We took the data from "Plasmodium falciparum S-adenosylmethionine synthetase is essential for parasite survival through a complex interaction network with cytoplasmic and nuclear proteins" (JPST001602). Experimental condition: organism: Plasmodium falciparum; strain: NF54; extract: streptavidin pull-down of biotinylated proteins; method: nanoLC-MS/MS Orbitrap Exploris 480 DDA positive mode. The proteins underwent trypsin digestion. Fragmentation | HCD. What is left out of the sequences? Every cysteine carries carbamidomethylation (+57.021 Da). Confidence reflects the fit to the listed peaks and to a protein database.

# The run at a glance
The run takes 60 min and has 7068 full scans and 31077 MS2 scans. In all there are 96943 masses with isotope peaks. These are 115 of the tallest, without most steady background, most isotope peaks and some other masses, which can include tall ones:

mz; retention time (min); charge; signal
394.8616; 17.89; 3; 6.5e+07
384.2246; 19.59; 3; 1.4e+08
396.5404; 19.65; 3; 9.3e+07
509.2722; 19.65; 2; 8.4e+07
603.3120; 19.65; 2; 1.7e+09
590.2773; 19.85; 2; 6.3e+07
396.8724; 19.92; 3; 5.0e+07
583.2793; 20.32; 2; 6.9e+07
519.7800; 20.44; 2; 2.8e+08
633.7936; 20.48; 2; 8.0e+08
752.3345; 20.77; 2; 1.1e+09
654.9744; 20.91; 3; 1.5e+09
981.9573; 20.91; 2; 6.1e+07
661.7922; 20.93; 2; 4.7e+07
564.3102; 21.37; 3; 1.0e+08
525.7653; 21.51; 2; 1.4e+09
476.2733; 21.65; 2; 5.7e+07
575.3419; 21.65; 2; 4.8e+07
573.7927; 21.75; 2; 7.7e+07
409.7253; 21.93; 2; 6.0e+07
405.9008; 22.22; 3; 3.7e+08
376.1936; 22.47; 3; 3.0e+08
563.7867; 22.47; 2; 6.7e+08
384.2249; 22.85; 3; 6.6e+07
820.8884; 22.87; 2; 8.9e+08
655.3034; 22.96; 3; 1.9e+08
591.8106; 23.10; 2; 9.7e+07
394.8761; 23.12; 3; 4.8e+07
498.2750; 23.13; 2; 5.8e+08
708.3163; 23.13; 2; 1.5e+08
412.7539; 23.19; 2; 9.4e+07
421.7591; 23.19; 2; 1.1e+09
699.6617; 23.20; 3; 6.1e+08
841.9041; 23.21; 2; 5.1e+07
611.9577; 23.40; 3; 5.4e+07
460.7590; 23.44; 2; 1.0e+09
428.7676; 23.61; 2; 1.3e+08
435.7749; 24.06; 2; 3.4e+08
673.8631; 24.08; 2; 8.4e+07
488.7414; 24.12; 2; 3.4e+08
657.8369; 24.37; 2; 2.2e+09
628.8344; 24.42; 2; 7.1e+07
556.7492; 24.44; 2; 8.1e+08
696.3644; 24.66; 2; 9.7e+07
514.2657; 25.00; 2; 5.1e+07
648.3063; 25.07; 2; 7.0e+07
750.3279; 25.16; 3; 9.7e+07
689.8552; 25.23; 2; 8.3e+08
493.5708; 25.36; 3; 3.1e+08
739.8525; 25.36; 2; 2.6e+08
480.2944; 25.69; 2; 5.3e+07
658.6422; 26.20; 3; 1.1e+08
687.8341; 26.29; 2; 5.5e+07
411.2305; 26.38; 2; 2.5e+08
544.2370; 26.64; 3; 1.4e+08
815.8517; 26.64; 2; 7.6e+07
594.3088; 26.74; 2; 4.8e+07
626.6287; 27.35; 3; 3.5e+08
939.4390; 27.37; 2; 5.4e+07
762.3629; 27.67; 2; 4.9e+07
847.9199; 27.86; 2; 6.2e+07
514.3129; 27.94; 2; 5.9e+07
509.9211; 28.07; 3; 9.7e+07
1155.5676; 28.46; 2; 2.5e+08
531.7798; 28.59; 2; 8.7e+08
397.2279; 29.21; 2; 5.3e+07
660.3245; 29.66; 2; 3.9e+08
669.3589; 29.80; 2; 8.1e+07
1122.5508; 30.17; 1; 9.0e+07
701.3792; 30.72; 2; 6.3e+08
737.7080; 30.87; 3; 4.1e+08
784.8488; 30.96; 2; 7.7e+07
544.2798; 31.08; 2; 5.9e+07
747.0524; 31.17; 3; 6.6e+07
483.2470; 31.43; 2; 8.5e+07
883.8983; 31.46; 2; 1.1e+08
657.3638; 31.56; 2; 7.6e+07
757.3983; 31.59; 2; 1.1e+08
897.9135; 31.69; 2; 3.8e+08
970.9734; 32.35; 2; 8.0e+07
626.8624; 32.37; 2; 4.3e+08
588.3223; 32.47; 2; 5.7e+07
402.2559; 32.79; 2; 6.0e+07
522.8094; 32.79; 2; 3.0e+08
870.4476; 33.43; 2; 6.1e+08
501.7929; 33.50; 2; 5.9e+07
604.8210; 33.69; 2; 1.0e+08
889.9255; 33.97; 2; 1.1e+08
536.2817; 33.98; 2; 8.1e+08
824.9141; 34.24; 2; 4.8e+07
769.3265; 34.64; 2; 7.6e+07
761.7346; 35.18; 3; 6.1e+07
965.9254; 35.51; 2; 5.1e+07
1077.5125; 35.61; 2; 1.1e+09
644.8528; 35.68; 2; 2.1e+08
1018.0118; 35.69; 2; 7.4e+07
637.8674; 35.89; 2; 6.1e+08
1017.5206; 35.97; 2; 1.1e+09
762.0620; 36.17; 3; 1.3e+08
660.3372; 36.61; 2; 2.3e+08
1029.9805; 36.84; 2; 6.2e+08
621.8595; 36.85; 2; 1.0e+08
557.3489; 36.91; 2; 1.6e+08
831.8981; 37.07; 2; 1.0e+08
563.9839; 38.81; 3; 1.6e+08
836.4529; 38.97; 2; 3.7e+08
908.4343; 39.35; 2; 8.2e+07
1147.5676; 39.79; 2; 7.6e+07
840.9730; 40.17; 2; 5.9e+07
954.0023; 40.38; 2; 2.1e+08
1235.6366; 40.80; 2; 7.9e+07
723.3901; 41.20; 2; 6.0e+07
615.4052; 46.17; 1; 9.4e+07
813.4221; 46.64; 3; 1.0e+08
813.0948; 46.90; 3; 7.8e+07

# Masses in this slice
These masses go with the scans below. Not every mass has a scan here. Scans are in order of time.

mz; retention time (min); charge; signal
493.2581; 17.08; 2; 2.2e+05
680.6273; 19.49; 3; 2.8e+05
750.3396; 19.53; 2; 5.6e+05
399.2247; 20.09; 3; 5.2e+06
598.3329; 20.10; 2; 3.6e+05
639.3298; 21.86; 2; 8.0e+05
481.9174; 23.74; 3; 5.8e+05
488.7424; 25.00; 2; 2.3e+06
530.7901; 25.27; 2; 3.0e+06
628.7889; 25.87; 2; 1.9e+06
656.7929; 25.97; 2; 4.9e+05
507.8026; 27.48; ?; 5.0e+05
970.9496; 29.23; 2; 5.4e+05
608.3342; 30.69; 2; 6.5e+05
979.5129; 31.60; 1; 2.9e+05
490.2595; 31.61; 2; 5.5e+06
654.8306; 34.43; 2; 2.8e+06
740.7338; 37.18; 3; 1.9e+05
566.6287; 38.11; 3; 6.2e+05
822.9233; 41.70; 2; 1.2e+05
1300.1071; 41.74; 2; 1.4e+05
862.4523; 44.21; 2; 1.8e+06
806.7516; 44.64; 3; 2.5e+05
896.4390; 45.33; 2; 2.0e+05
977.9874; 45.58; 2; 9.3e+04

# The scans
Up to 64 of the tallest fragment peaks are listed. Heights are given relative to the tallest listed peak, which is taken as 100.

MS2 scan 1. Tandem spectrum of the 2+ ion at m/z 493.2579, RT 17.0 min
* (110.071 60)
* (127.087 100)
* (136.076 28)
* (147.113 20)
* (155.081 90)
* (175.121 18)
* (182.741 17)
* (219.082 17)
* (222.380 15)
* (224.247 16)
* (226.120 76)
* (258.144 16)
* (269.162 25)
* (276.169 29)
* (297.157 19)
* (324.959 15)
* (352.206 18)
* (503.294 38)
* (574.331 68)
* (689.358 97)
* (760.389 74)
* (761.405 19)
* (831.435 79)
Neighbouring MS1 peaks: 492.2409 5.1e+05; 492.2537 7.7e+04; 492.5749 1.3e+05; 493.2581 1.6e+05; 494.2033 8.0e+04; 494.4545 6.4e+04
Assignments: 175.121: y1 +R, 503.294: y5, 574.331: y6 +A, 689.358: y7 +D, 760.389: y8 +A, 831.435: y9 +A, 155.081: b2 +GP, 226.120: b3 +A, 297.157: b4 +A, 127.087: a2, 269.162: a4
Top candidate: GPAADAGLTGR
Posterior probability: 0.99

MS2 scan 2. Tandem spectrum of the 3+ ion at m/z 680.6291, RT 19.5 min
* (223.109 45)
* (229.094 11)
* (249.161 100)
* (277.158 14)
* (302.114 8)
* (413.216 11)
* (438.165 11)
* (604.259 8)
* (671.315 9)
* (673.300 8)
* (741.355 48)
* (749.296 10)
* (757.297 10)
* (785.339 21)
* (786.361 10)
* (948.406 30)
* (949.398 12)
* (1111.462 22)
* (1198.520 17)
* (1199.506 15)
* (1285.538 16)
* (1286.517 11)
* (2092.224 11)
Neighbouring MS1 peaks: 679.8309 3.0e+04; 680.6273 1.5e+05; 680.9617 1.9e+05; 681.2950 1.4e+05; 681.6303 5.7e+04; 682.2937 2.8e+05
Assignments: 413.216: y3 +HEK, 785.339: y6 +NEE, 948.406: y7 +Y, 1111.462: y8 +Y, 1198.520: y9 +S, 1285.538: y10 +S, 277.158: b2 +YI, 249.161: a2, 229.094: int. NN
Top candidate: YISYNNSSYYNEEHEK
Posterior probability: 0.90

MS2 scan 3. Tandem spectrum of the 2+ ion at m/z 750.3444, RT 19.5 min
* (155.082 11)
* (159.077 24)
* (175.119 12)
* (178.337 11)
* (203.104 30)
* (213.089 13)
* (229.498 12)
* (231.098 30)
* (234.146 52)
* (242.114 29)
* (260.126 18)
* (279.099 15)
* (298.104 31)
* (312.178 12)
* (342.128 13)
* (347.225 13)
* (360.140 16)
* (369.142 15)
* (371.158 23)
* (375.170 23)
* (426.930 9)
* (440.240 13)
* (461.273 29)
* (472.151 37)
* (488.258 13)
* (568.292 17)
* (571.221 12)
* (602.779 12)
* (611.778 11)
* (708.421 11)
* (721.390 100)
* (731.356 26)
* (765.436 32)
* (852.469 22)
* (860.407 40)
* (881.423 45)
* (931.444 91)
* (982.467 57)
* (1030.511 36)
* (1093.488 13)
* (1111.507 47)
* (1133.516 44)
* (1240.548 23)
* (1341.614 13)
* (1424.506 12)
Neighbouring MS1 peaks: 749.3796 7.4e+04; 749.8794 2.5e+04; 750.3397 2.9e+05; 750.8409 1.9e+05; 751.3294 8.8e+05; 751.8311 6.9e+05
Assignments: 234.146: y2 +SK, 347.225: y3 +I, 461.273: y4 +N, 721.390: y6 +PY, 881.423: y7 +C, 982.467: y8 +T, 1111.507: y9 +E, 1240.548: y10 +E, 1341.614: y11 +T, 159.077: b2 +SA, 260.126: b3 +T, 1093.488: y9-H2O, 611.778: y10-H2O^2+, 242.114: b3-H2O, 371.158: b4-H2O, 203.104: int. TE-CO, 213.089: int. TE-H2O, 231.098: int. TE, 342.128: int. TEE-H2O, 360.140: int. TEE, 375.170: int. PYN
Top candidate: SATEETCPYNISK
Posterior probability: 0.90

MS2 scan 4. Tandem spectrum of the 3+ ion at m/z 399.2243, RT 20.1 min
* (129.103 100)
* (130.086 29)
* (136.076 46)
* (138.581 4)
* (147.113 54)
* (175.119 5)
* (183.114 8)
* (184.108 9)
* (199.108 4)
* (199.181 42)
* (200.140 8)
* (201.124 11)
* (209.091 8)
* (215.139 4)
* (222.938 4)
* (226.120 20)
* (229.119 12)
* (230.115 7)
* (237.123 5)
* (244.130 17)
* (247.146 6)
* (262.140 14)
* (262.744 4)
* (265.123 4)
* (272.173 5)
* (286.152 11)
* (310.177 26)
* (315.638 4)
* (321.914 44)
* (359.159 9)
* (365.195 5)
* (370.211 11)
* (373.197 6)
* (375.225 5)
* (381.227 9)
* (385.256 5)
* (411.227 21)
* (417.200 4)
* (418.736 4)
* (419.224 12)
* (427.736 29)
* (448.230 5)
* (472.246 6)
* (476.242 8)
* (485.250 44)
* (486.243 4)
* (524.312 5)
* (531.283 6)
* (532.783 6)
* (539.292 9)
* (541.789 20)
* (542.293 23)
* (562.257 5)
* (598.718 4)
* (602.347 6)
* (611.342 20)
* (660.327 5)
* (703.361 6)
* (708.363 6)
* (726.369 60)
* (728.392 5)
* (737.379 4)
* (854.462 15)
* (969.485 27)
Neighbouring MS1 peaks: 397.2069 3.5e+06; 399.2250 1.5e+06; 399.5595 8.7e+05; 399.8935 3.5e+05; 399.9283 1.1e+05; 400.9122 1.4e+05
Assignments: 147.113: y1 +K, 310.177: y2 +Y, 411.227: y3 +T, 524.312: y4 +L, 611.342: y5 +S, 726.369: y6 +D, 854.462: y7 +K, 427.736: y7^2+, 969.485: y8 +D, 485.250: y8^2+, 541.789: y9^2+ +I, 129.103: y1-H2O, 130.086: y1-NH3, 708.363: y6-H2O, 418.736: y7-H2O^2+, 419.224: y7-NH3^2+, 476.242: y8-H2O^2+, 532.783: y9-H2O^2+, 199.181: a2, 183.114: int. SL-H2O, 201.124: int. SL, 215.139: int. LT, 229.119: int. ID, 244.130: int. DK, 359.159: int. DKD, 417.200: int. DSLT, 472.246: int. IDKD, 136.076: immonium Y, 542.293: y9^2+ isotope
Top candidate: IIDKDSLTYK
Posterior probability: 0.99

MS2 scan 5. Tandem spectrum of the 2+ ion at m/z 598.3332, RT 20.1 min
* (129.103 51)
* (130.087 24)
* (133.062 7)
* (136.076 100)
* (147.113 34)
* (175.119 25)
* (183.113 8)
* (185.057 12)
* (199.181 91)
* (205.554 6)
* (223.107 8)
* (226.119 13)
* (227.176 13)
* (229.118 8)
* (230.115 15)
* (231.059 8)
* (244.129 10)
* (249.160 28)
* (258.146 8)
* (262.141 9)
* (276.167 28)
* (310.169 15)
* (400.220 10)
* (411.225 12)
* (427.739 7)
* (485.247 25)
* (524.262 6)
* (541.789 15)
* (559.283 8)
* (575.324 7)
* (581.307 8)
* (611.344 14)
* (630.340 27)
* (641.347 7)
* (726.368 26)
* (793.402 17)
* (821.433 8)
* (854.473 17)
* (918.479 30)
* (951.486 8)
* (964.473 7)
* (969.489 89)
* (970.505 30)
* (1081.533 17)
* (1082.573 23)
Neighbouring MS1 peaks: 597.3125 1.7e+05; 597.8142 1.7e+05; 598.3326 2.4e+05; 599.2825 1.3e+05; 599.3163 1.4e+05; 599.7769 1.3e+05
Same neutral mass as scan 4, at another charge and at about the same time. Recurring here: that scan's y3, y5, y6, y7, y7^2+, y8, y8^2+ and y9^2+.
Assignments: 147.113: y1 +K, 411.225: y3 +TY, 611.344: y5 +SL, 726.368: y6 +D, 854.473: y7 +K, 427.739: y7^2+, 969.489: y8 +D, 485.247: y8^2+, 1082.573: y9 +I, 541.789: y9^2+, 227.176: b2 +II, 129.103: y1-H2O, 130.087: y1-NH3, 951.486: y8-H2O, 199.181: a2, 229.118: int. ID, 244.129: int. DK, 136.076: immonium Y
Top candidate: IIDKDSLTYK
Posterior probability: 0.99

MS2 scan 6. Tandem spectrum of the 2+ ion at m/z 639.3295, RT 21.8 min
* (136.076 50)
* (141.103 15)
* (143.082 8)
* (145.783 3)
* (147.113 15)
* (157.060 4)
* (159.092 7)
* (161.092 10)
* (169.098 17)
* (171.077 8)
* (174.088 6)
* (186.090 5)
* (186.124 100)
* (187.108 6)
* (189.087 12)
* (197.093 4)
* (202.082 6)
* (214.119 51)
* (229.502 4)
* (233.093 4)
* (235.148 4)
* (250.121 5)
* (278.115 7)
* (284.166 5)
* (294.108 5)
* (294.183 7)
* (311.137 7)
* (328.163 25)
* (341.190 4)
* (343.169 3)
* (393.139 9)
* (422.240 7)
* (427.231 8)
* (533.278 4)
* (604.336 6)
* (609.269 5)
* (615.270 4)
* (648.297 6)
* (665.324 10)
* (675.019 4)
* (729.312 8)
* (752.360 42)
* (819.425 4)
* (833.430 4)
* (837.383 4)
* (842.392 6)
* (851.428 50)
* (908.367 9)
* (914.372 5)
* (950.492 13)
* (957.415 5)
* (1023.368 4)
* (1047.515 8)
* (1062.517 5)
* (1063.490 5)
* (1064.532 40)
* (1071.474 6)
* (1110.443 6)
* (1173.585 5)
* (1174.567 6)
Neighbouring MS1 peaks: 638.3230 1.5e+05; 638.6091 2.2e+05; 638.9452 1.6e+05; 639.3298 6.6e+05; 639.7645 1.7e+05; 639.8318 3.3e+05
Assignments: 147.113: y1 +K, 294.183: y2 +F, 422.240: y3 +Q, 665.324: y5 +NE, 752.360: y6 +S, 851.428: y7 +V, 950.492: y8 +V, 1064.532: y9 +N, 214.119: b2 +NV, 328.163: b3 +N, 427.231: b4 +V, 533.278: y4-H2O, 648.297: y5-NH3, 1047.515: y9-NH3, 197.093: b2-NH3, 311.137: b3-NH3, 186.124: a2, 169.098: int. VS-H2O, 174.088: int. SN-CO, 187.108: int. VS, 202.082: int. SN
Top candidate: NVNVVSNEQFK
Posterior probability: 0.99

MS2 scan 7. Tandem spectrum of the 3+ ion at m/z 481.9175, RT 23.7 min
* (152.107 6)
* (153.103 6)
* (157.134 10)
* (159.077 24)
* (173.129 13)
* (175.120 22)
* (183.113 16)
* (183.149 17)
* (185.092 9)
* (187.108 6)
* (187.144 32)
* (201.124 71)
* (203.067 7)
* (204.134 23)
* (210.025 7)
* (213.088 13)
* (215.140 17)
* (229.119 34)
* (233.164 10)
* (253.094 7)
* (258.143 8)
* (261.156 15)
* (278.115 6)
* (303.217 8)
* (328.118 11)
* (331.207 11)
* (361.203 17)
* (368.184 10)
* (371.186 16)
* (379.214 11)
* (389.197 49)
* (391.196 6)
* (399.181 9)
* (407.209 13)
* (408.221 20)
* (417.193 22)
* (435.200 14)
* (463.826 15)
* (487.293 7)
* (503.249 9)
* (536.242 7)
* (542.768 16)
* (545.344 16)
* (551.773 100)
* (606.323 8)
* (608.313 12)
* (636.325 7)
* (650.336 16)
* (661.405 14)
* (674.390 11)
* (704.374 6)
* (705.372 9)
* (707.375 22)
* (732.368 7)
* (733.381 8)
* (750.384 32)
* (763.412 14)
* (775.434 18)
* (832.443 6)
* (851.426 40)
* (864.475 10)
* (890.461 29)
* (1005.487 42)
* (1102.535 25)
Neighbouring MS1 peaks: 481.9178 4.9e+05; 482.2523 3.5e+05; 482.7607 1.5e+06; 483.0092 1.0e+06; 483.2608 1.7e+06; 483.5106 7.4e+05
Assignments: 175.120: y1 +R, 303.217: y2 +K, 545.344: y4 +EI, 674.390: y5 +E, 775.434: y6 +T, 890.461: y7 +D, 1005.487: y8 +D, 503.249: y8^2+, 1102.535: y9 +P, 551.773: y9^2+, 368.184: y9^3+, 608.313: y10^2+ +L, 229.119: b2 +ID, 379.214: y6-H2O^2+, 542.768: y9-H2O^2+, 201.124: a2, 328.118: int. PDD
Top candidate: IDLPDDTEEIKR
Posterior probability: 0.99

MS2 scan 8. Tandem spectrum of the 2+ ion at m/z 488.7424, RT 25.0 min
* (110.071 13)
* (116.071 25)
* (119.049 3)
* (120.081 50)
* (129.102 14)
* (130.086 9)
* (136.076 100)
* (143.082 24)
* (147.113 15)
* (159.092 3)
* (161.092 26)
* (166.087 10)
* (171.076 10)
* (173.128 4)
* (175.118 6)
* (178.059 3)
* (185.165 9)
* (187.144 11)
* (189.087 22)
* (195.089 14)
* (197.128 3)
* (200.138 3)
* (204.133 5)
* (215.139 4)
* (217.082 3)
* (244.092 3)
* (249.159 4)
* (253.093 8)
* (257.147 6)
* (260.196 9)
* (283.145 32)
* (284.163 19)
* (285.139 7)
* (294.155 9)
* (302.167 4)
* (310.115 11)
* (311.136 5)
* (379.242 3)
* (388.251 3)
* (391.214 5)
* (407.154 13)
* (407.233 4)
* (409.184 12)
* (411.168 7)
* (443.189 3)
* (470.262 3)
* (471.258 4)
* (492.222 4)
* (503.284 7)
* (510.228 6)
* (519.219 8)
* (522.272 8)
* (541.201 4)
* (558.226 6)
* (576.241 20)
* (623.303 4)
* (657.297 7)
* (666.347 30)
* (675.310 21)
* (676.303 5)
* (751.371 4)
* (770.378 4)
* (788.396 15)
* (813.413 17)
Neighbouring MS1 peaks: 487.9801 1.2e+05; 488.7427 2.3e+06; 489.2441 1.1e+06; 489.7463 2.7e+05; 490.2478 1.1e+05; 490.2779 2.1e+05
Assignments: 147.113: y1 +K, 260.196: y2 +I, 388.251: y3 +Q, 503.284: y4 +D, 666.347: y5 +Y, 813.413: y6 +F, 311.136: b2 +YF, 129.102: y1-H2O, 130.086: y1-NH3, 283.145: a2, 407.154: int. YDQ, 120.081: immonium F, 136.076: immonium Y
Top candidate: YFYDQIK
Posterior probability: 0.99

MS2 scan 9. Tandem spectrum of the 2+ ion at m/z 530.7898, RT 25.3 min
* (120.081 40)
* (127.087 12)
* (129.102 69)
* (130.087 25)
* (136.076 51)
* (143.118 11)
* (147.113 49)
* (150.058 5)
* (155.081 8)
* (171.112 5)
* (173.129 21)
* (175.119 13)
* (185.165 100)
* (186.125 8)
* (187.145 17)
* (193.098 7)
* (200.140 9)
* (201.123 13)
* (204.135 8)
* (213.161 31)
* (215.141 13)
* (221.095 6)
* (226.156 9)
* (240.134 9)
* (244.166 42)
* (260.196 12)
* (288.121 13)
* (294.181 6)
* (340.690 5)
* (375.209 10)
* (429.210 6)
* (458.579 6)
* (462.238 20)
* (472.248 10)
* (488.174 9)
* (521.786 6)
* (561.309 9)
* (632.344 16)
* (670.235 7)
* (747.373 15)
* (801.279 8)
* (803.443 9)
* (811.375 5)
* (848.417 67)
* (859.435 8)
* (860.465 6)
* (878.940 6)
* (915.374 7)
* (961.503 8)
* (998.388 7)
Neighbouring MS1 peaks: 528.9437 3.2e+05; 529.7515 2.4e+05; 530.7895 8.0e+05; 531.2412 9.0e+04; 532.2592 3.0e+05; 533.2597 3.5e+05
Assignments: 147.113: y1 +K, 244.166: y2 +P, 375.209: y3 +M, 462.238: y4 +S, 561.309: y5 +V, 632.344: y6 +A, 747.373: y7 +D, 848.417: y8 +T, 961.503: y9 +L, 213.161: b2 +VL, 129.102: y1-H2O, 130.087: y1-NH3, 226.156: y2-H2O, 472.248: y9-H2O^2+, 185.165: a2, 521.786: prec-H2O^2+, 143.118: int. AV-CO, 171.112: int. AV, 187.145: int. LT-CO, 215.141: int. LT, 288.121: int. TDA
Top candidate: VLTDAVSMPK
Posterior probability: 0.99

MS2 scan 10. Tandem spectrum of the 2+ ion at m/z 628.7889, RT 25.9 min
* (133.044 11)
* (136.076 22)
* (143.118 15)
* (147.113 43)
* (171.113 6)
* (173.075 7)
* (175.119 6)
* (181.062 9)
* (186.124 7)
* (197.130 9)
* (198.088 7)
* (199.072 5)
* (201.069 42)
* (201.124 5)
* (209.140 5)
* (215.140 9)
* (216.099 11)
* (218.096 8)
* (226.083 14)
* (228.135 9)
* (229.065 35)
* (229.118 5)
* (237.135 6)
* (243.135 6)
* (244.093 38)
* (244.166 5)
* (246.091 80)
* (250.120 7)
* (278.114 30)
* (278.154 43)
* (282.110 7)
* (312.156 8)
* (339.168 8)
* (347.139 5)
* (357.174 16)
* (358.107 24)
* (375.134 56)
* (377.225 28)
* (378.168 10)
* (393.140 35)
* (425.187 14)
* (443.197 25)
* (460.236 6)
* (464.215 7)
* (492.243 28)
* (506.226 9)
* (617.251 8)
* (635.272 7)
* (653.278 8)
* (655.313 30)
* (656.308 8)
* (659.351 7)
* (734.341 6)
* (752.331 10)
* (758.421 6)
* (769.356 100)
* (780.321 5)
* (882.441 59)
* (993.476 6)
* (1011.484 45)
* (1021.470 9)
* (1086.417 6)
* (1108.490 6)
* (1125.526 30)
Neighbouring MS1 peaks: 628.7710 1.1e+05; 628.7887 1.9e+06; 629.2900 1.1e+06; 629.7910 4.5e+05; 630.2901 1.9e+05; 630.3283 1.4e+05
Assignments: 147.113: y1 +K, 278.154: y2 +M, 377.225: y3 +V, 655.313: y5 +YD, 769.356: y6 +N, 882.441: y7 +I, 1011.484: y8 +E, 1125.526: y9 +N, 246.091: b2 +MN, 375.134: b3 +E, 752.331: y6-NH3, 993.476: y8-H2O, 1108.490: y9-NH3, 229.065: b2-NH3, 358.107: b3-NH3, 218.096: a2, 347.139: a3, 215.140: int. EI-CO, 216.099: int. NE-CO, 226.083: int. NE-H2O, 228.135: int. IN, 243.135: int. EI, 244.093: int. NE, 250.120: int. NY-CO, 278.114: int. NY, 339.168: int. NEI-H2O, 357.174: int. NEI, 378.168: int. YDV, 393.140: int. NYD, 506.226: int. INYD, 136.076: immonium Y
Top candidate: MNEINYDVMK
Posterior probability: 0.99

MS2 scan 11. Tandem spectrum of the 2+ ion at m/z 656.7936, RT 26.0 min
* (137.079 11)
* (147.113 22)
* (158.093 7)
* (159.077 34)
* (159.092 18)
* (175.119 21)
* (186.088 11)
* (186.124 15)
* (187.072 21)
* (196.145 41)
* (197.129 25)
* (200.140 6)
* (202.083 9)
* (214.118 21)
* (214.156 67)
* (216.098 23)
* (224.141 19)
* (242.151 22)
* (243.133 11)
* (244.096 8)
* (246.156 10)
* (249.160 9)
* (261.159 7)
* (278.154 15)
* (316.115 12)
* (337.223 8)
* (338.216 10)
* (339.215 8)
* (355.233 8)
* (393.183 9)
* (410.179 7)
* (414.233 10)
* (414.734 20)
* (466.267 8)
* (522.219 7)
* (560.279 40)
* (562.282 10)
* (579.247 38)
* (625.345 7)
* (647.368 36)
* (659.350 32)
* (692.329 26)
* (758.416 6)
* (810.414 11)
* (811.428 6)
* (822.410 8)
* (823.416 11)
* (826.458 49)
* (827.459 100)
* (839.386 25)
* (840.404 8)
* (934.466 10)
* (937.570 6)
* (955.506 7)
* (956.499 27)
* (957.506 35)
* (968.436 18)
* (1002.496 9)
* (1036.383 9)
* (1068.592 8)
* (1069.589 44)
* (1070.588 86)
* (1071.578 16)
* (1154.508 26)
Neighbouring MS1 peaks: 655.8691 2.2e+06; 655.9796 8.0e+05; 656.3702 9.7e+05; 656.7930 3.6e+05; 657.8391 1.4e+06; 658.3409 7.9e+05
Assignments: 147.113: y1 +K, 278.154: y2 +M, 393.183: y3 +D, 522.219: y4 +E, 579.247: y5 +G, 692.329: y6 +L, 839.386: y7 +F, 968.436: y8 +E, 1154.508: y10 +GE, 159.077: b2 +SA, 216.098: b3 +G
Top candidate: SAGEEFLGEDMK
Posterior probability: 0.99

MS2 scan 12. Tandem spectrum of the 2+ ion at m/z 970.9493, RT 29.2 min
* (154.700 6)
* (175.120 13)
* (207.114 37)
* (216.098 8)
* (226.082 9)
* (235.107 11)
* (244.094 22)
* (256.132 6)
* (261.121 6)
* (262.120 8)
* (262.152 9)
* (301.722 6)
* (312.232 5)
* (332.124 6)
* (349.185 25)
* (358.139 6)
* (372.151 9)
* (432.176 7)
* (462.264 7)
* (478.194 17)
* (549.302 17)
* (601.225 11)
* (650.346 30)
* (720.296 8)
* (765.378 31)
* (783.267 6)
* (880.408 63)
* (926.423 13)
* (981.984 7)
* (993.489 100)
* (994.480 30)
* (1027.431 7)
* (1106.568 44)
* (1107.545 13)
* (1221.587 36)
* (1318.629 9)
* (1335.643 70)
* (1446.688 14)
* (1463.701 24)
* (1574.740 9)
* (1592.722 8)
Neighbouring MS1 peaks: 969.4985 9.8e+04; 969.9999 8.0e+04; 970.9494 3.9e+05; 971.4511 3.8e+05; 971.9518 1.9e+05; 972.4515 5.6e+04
Assignments: 175.120: y1 +R, 262.152: y2 +S, 349.185: y3 +S, 462.264: y4 +L, 549.302: y5 +S, 650.346: y6 +T, 765.378: y7 +D, 880.408: y8 +D, 993.489: y9 +L, 1106.568: y10 +I, 1221.587: y11 +D, 1335.643: y12 +N, 1463.701: y13 +Q, 235.107: b2 +SF, 478.194: b4 +NE, 720.296: b6 +QN, 1592.722: b14, 1318.629: y12-NH3, 1446.688: y13-NH3, 1574.740: y14-H2O, 332.124: b3-NH3, 207.114: a2, 216.098: int. NE-CO, 226.082: int. NE-H2O, 244.094: int. NE, 262.120: int. FN, 358.139: int. QND, 372.151: int. NEQ
Top candidate: SFNEQNDILDDTSLSSR
Posterior probability: 0.99

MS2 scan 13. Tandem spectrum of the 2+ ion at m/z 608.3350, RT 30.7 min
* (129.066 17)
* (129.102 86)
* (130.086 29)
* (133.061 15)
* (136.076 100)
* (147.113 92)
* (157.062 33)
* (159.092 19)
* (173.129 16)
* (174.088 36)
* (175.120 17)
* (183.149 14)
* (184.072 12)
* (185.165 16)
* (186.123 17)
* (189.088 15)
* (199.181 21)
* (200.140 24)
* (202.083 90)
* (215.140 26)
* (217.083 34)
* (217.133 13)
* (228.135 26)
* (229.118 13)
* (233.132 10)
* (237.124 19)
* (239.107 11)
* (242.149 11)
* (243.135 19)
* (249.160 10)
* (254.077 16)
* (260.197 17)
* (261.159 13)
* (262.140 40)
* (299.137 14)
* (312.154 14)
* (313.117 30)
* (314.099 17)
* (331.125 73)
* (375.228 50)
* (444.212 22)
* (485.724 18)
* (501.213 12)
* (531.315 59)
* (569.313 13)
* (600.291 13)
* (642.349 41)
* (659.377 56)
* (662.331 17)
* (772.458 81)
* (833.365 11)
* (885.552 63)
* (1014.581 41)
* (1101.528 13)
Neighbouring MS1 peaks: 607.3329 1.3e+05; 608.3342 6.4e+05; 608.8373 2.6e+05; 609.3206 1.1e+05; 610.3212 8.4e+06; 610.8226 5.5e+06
Assignments: 147.113: y1 +K, 262.140: y2 +D, 375.228: y3 +L, 531.315: y5 +GV, 659.377: y6 +Q, 772.458: y7 +L, 1014.581: y9 +EL, 202.083: b2 +NS, 331.125: b3 +E, 444.212: b4 +L, 129.102: y1-H2O, 130.086: y1-NH3, 642.349: y6-NH3, 184.072: b2-H2O, 313.117: b3-H2O, 314.099: b3-NH3, 174.088: a2, 189.088: int. SE-CO, 215.140: int. EL-CO, 217.083: int. SE, 229.118: int. LD, 242.149: int. LQ, 243.135: int. EL
Top candidate: NSELLQGVLDK
Posterior probability: 0.99

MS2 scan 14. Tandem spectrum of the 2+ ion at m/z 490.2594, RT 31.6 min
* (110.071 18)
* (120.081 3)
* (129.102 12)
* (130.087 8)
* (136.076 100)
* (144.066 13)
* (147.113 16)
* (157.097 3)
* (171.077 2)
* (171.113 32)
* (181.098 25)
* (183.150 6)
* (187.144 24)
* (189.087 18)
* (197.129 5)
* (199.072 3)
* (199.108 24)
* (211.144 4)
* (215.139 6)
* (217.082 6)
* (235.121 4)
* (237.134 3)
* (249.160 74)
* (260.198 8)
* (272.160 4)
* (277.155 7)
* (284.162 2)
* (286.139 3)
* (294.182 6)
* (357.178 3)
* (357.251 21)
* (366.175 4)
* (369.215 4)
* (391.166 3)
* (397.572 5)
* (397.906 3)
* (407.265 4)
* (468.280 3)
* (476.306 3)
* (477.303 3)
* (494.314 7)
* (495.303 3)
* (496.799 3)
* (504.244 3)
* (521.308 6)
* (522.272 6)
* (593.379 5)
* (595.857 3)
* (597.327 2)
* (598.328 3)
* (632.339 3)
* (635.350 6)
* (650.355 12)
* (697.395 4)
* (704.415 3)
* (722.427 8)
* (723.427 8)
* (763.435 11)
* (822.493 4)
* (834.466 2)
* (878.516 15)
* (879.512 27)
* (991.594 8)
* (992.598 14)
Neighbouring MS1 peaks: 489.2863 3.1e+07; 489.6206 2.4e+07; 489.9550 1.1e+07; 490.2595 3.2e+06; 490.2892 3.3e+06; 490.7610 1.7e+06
Assignments: 147.113: y1 +K, 260.198: y2 +L, 407.265: y3 +F, 521.308: y4 +N, 650.355: y5 +E, 763.435: y6 +L, 217.082: b2 +DT, 129.102: y1-H2O, 130.087: y1-NH3, 632.339: y5-H2O, 199.072: b2-H2O, 189.087: a2, 120.081: immonium F
Top candidate: DTLENFLK
Posterior probability: 0.90
Likely interfering peptide: YIPTLGVEVHPLK [z=3] - 277.155: b2, 357.251: y3, 593.379: y5, 878.516: y8, 991.594: y9

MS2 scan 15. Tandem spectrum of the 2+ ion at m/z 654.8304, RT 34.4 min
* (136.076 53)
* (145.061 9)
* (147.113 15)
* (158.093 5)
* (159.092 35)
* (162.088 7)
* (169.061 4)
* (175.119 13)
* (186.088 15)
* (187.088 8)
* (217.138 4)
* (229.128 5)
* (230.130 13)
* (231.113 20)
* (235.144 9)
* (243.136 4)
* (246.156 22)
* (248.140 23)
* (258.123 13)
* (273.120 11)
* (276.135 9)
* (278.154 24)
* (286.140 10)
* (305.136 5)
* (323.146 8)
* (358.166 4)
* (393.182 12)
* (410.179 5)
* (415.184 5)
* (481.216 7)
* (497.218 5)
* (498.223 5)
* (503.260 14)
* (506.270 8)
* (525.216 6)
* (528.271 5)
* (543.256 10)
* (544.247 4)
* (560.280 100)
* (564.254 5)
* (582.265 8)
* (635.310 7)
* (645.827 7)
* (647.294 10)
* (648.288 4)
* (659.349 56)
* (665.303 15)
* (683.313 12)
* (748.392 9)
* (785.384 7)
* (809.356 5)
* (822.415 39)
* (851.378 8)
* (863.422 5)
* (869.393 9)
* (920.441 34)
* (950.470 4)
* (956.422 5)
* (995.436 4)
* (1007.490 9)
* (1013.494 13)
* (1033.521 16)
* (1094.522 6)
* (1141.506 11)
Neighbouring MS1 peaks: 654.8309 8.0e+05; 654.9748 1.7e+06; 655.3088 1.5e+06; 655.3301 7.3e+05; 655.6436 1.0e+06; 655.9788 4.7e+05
Assignments: 147.113: y1 +K, 278.154: y2 +M, 393.182: y3 +D, 506.270: y4 +I, 635.310: y5 +E, 748.392: y6 +L, 863.422: y7 +D, 920.441: y8 +G, 1033.521: y9 +I, 276.135: b2 +QF, 258.123: b2-H2O, 543.256: b5-H2O, 544.247: b5-NH3, 785.384: b7-H2O, 1013.494: b9-H2O, 248.140: a2, 645.827: prec-H2O^2+, 286.140: int. IGD, 415.184: int. GDLE
Top candidate: QFIGDLEIDMK
Posterior probability: 0.99
Likely interfering peptide: NAHSATTWSGQYVGGAEAR [z=3] - 175.119: y1, 186.088: b2, 246.156: y2, 323.146: b3, 410.179: b4, 481.216: b5, 503.260: y5, 560.280: y6, 582.265: b6, 659.349: y7, 683.313: b7, 822.415: y8, 869.393: b8, 950.470: y9, 956.422: b9, 1007.490: y10, 1094.522: y11, 1141.506: b11

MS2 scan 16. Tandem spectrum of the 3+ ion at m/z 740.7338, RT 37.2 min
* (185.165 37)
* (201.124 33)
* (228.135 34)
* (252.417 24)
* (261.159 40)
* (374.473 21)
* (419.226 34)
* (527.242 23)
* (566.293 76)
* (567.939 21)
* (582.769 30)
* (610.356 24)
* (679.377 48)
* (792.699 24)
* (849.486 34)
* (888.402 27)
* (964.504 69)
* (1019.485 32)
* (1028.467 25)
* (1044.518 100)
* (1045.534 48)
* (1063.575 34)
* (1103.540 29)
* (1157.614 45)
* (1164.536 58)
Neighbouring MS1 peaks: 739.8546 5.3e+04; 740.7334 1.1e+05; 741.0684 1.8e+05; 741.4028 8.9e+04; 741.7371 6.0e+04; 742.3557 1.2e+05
Assignments: 261.159: y2 +NK, 419.226: y4 +TG, 566.293: y5 +F, 679.377: y6 +I, 849.486: y8 +GL, 964.504: y9 +D, 1063.575: y10 +V, 1044.518: b10, 1157.614: b11 +I, 228.135: int. LGG
Top candidate: KLGGTIEDTEIVDGLIFTGNK
Posterior probability: 0.90

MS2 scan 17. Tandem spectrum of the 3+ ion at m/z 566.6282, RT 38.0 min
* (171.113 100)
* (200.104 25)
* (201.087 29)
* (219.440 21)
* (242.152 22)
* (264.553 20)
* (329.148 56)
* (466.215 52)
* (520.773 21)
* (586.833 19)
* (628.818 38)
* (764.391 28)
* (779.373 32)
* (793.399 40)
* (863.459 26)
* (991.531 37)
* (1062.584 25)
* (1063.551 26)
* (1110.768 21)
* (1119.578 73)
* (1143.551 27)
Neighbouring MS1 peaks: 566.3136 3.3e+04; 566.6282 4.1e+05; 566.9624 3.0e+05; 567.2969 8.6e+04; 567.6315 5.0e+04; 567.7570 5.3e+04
Assignments: 329.148: y2 +FY, 466.215: y3 +H, 1143.551: y9, 628.818: y10^2+ +I, 764.391: y13^2+ +AAE, 171.113: b2 +LG, 242.152: b3 +A, 200.104: int. GAA, 201.087: int. AE
Top candidate: LGAAEIEHALVQHFY
Posterior probability: 0.80
Other contenders: anything else, 0.20

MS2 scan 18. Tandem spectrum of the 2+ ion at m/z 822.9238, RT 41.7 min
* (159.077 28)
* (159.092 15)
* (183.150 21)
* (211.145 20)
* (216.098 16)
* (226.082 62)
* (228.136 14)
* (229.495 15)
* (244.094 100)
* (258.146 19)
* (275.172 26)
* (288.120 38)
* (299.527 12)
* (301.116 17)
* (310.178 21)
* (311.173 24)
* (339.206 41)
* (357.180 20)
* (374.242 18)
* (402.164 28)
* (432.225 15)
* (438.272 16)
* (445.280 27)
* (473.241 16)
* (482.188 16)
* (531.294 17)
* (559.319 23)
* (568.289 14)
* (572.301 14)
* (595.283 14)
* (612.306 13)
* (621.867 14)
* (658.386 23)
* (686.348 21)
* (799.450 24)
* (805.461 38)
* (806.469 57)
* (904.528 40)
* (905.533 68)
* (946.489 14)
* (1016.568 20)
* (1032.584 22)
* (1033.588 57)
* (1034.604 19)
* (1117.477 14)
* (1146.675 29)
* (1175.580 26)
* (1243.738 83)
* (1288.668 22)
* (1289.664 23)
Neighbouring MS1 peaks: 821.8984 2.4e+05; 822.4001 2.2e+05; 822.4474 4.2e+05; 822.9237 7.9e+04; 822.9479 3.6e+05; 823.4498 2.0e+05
Assignments: 310.178: y2 +YK, 473.241: y3 +Y, 572.301: y4 +V, 686.348: y5 +N, 799.450: y6 +I, 946.489: y7 +F, 1175.580: y9 +DN, 1288.668: y10 +L, 244.094: b2 +EN, 357.180: b3 +I, 226.082: b2-H2O, 216.098: a2, 1289.664: y10 isotope
Top candidate: ENILDNFINVYYK
Posterior probability: 0.99

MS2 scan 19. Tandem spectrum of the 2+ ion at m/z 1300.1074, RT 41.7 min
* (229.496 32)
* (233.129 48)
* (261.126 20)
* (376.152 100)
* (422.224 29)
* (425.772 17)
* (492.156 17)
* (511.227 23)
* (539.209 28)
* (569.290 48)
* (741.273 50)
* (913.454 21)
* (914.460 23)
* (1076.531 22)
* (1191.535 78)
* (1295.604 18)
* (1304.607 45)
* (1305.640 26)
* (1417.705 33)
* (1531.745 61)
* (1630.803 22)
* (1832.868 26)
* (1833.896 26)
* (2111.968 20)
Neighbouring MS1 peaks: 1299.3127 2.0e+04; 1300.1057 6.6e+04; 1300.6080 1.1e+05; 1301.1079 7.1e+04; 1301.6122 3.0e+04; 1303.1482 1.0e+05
Assignments: 422.224: y4, 569.290: y5 +F, 913.454: y8 +NMV, 1191.535: y10 +DY, 1304.607: y11 +I, 1417.705: y12 +L, 1531.745: y13 +N, 1630.803: y14 +V, 1832.868: y16 +SD, 376.152: int. PYD, 539.209: int. PYDY, 741.273: int. PYDYSD, 914.460: y8 isotope
Top candidate: DIPYDYSDVNLIDYNMVFSSTK
Posterior probability: 0.90

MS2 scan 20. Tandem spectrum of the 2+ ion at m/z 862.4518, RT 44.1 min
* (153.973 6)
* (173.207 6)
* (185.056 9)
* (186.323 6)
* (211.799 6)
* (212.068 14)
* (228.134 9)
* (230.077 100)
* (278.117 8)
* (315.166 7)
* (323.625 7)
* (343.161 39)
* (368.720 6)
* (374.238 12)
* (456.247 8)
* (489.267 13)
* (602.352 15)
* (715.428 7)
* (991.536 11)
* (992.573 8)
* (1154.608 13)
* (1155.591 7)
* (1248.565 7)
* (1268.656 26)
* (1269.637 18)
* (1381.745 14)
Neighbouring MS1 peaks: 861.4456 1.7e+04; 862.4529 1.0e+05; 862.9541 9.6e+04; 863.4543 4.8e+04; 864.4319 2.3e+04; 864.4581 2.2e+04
Assignments: 374.238: y3 +NLK, 489.267: y4 +D, 602.352: y5 +L, 715.428: y6 +I, 991.536: y8 +EF, 1154.608: y9 +Y, 1268.656: y10 +N, 1381.745: y11 +I, 230.077: b2 +DN, 343.161: b3 +L, 456.247: b4 +I, 212.068: b2-H2O, 315.166: a3, 228.134: int. NL
Top candidate: DNLINYEFILDNLK
Posterior probability: 0.99

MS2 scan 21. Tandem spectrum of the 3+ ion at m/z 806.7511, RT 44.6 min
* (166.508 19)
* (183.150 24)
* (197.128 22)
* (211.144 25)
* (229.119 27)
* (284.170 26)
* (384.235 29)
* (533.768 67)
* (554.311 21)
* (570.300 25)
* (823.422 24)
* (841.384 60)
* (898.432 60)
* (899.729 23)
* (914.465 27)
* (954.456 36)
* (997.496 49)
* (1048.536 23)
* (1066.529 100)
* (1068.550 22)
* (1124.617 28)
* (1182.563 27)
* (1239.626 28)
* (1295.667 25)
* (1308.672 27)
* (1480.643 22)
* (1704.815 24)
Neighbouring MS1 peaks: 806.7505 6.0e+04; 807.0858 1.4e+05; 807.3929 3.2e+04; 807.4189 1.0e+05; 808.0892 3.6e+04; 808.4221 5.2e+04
Assignments: 898.432: y7, 997.496: y8 +V, 1239.626: y10 +EL, 384.235: b3 +NLR, 1066.529: b9, 533.768: b9^2+, 197.128: int. PV
Top candidate: NLRPVNENEIELVVDNFFEK
Posterior probability: 0.90

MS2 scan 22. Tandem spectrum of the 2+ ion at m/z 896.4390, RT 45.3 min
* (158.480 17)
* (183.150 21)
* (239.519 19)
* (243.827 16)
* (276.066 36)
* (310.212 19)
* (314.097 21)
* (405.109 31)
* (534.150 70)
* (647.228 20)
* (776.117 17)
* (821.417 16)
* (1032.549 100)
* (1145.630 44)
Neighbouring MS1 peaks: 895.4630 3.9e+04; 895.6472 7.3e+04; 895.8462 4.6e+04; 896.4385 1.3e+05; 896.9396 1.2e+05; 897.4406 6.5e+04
Assignments: 1032.549: y8, 1145.630: y9 +I, 276.066: b2 +DC, 405.109: b3 +E, 534.150: b4 +E, 647.228: b5 +I
Top candidate: DCEEIIPEWLNFVK
Posterior probability: 0.90

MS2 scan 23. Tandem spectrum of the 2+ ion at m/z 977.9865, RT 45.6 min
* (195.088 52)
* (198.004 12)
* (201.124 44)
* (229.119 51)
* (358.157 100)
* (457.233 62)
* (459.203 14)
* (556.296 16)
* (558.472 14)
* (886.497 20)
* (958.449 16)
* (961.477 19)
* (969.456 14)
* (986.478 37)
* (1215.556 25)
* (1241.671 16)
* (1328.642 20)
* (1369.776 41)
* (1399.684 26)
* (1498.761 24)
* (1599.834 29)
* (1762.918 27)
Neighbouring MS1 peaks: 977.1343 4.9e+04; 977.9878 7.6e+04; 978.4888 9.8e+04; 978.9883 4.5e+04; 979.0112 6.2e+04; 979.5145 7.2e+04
Assignments: 986.478: y8, 1215.556: y10 +ND, 1328.642: y11 +I, 1399.684: y12 +A, 1498.761: y13 +V, 229.119: b2 +DI, 358.157: b3 +E, 457.233: b4 +V, 556.296: b5 +V, 201.124: a2, 969.456: prec-NH3^2+
Top candidate: DIEVVAINDPFMDLNHL
Posterior probability: 0.90

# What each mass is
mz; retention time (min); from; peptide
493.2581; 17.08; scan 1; GPAADAGLTGR
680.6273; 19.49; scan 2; YISYNNSSYYNEEHEK
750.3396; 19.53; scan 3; SATEETCPYNISK
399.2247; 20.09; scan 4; IIDKDSLTYK
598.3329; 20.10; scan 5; IIDKDSLTYK
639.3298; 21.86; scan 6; NVNVVSNEQFK
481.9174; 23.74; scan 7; IDLPDDTEEIKR
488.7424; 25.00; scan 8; YFYDQIK
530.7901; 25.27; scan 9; VLTDAVSMPK
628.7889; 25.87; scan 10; MNEINYDVMK
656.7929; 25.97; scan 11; SAGEEFLGEDMK
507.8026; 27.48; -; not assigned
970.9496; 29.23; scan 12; SFNEQNDILDDTSLSSR
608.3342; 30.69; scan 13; NSELLQGVLDK
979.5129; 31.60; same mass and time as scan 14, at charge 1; DTLENFLK
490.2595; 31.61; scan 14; DTLENFLK
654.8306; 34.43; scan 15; QFIGDLEIDMK
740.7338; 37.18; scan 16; KLGGTIEDTEIVDGLIFTGNK
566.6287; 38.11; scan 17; LGAAEIEHALVQHFY (uncertain)
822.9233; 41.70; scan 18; ENILDNFINVYYK
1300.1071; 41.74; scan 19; DIPYDYSDVNLIDYNMVFSSTK
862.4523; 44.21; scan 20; DNLINYEFILDNLK
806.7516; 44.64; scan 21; NLRPVNENEIELVVDNFFEK
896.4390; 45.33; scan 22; DCEEIIPEWLNFVK
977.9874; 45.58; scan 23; DIEVVAINDPFMDLNHL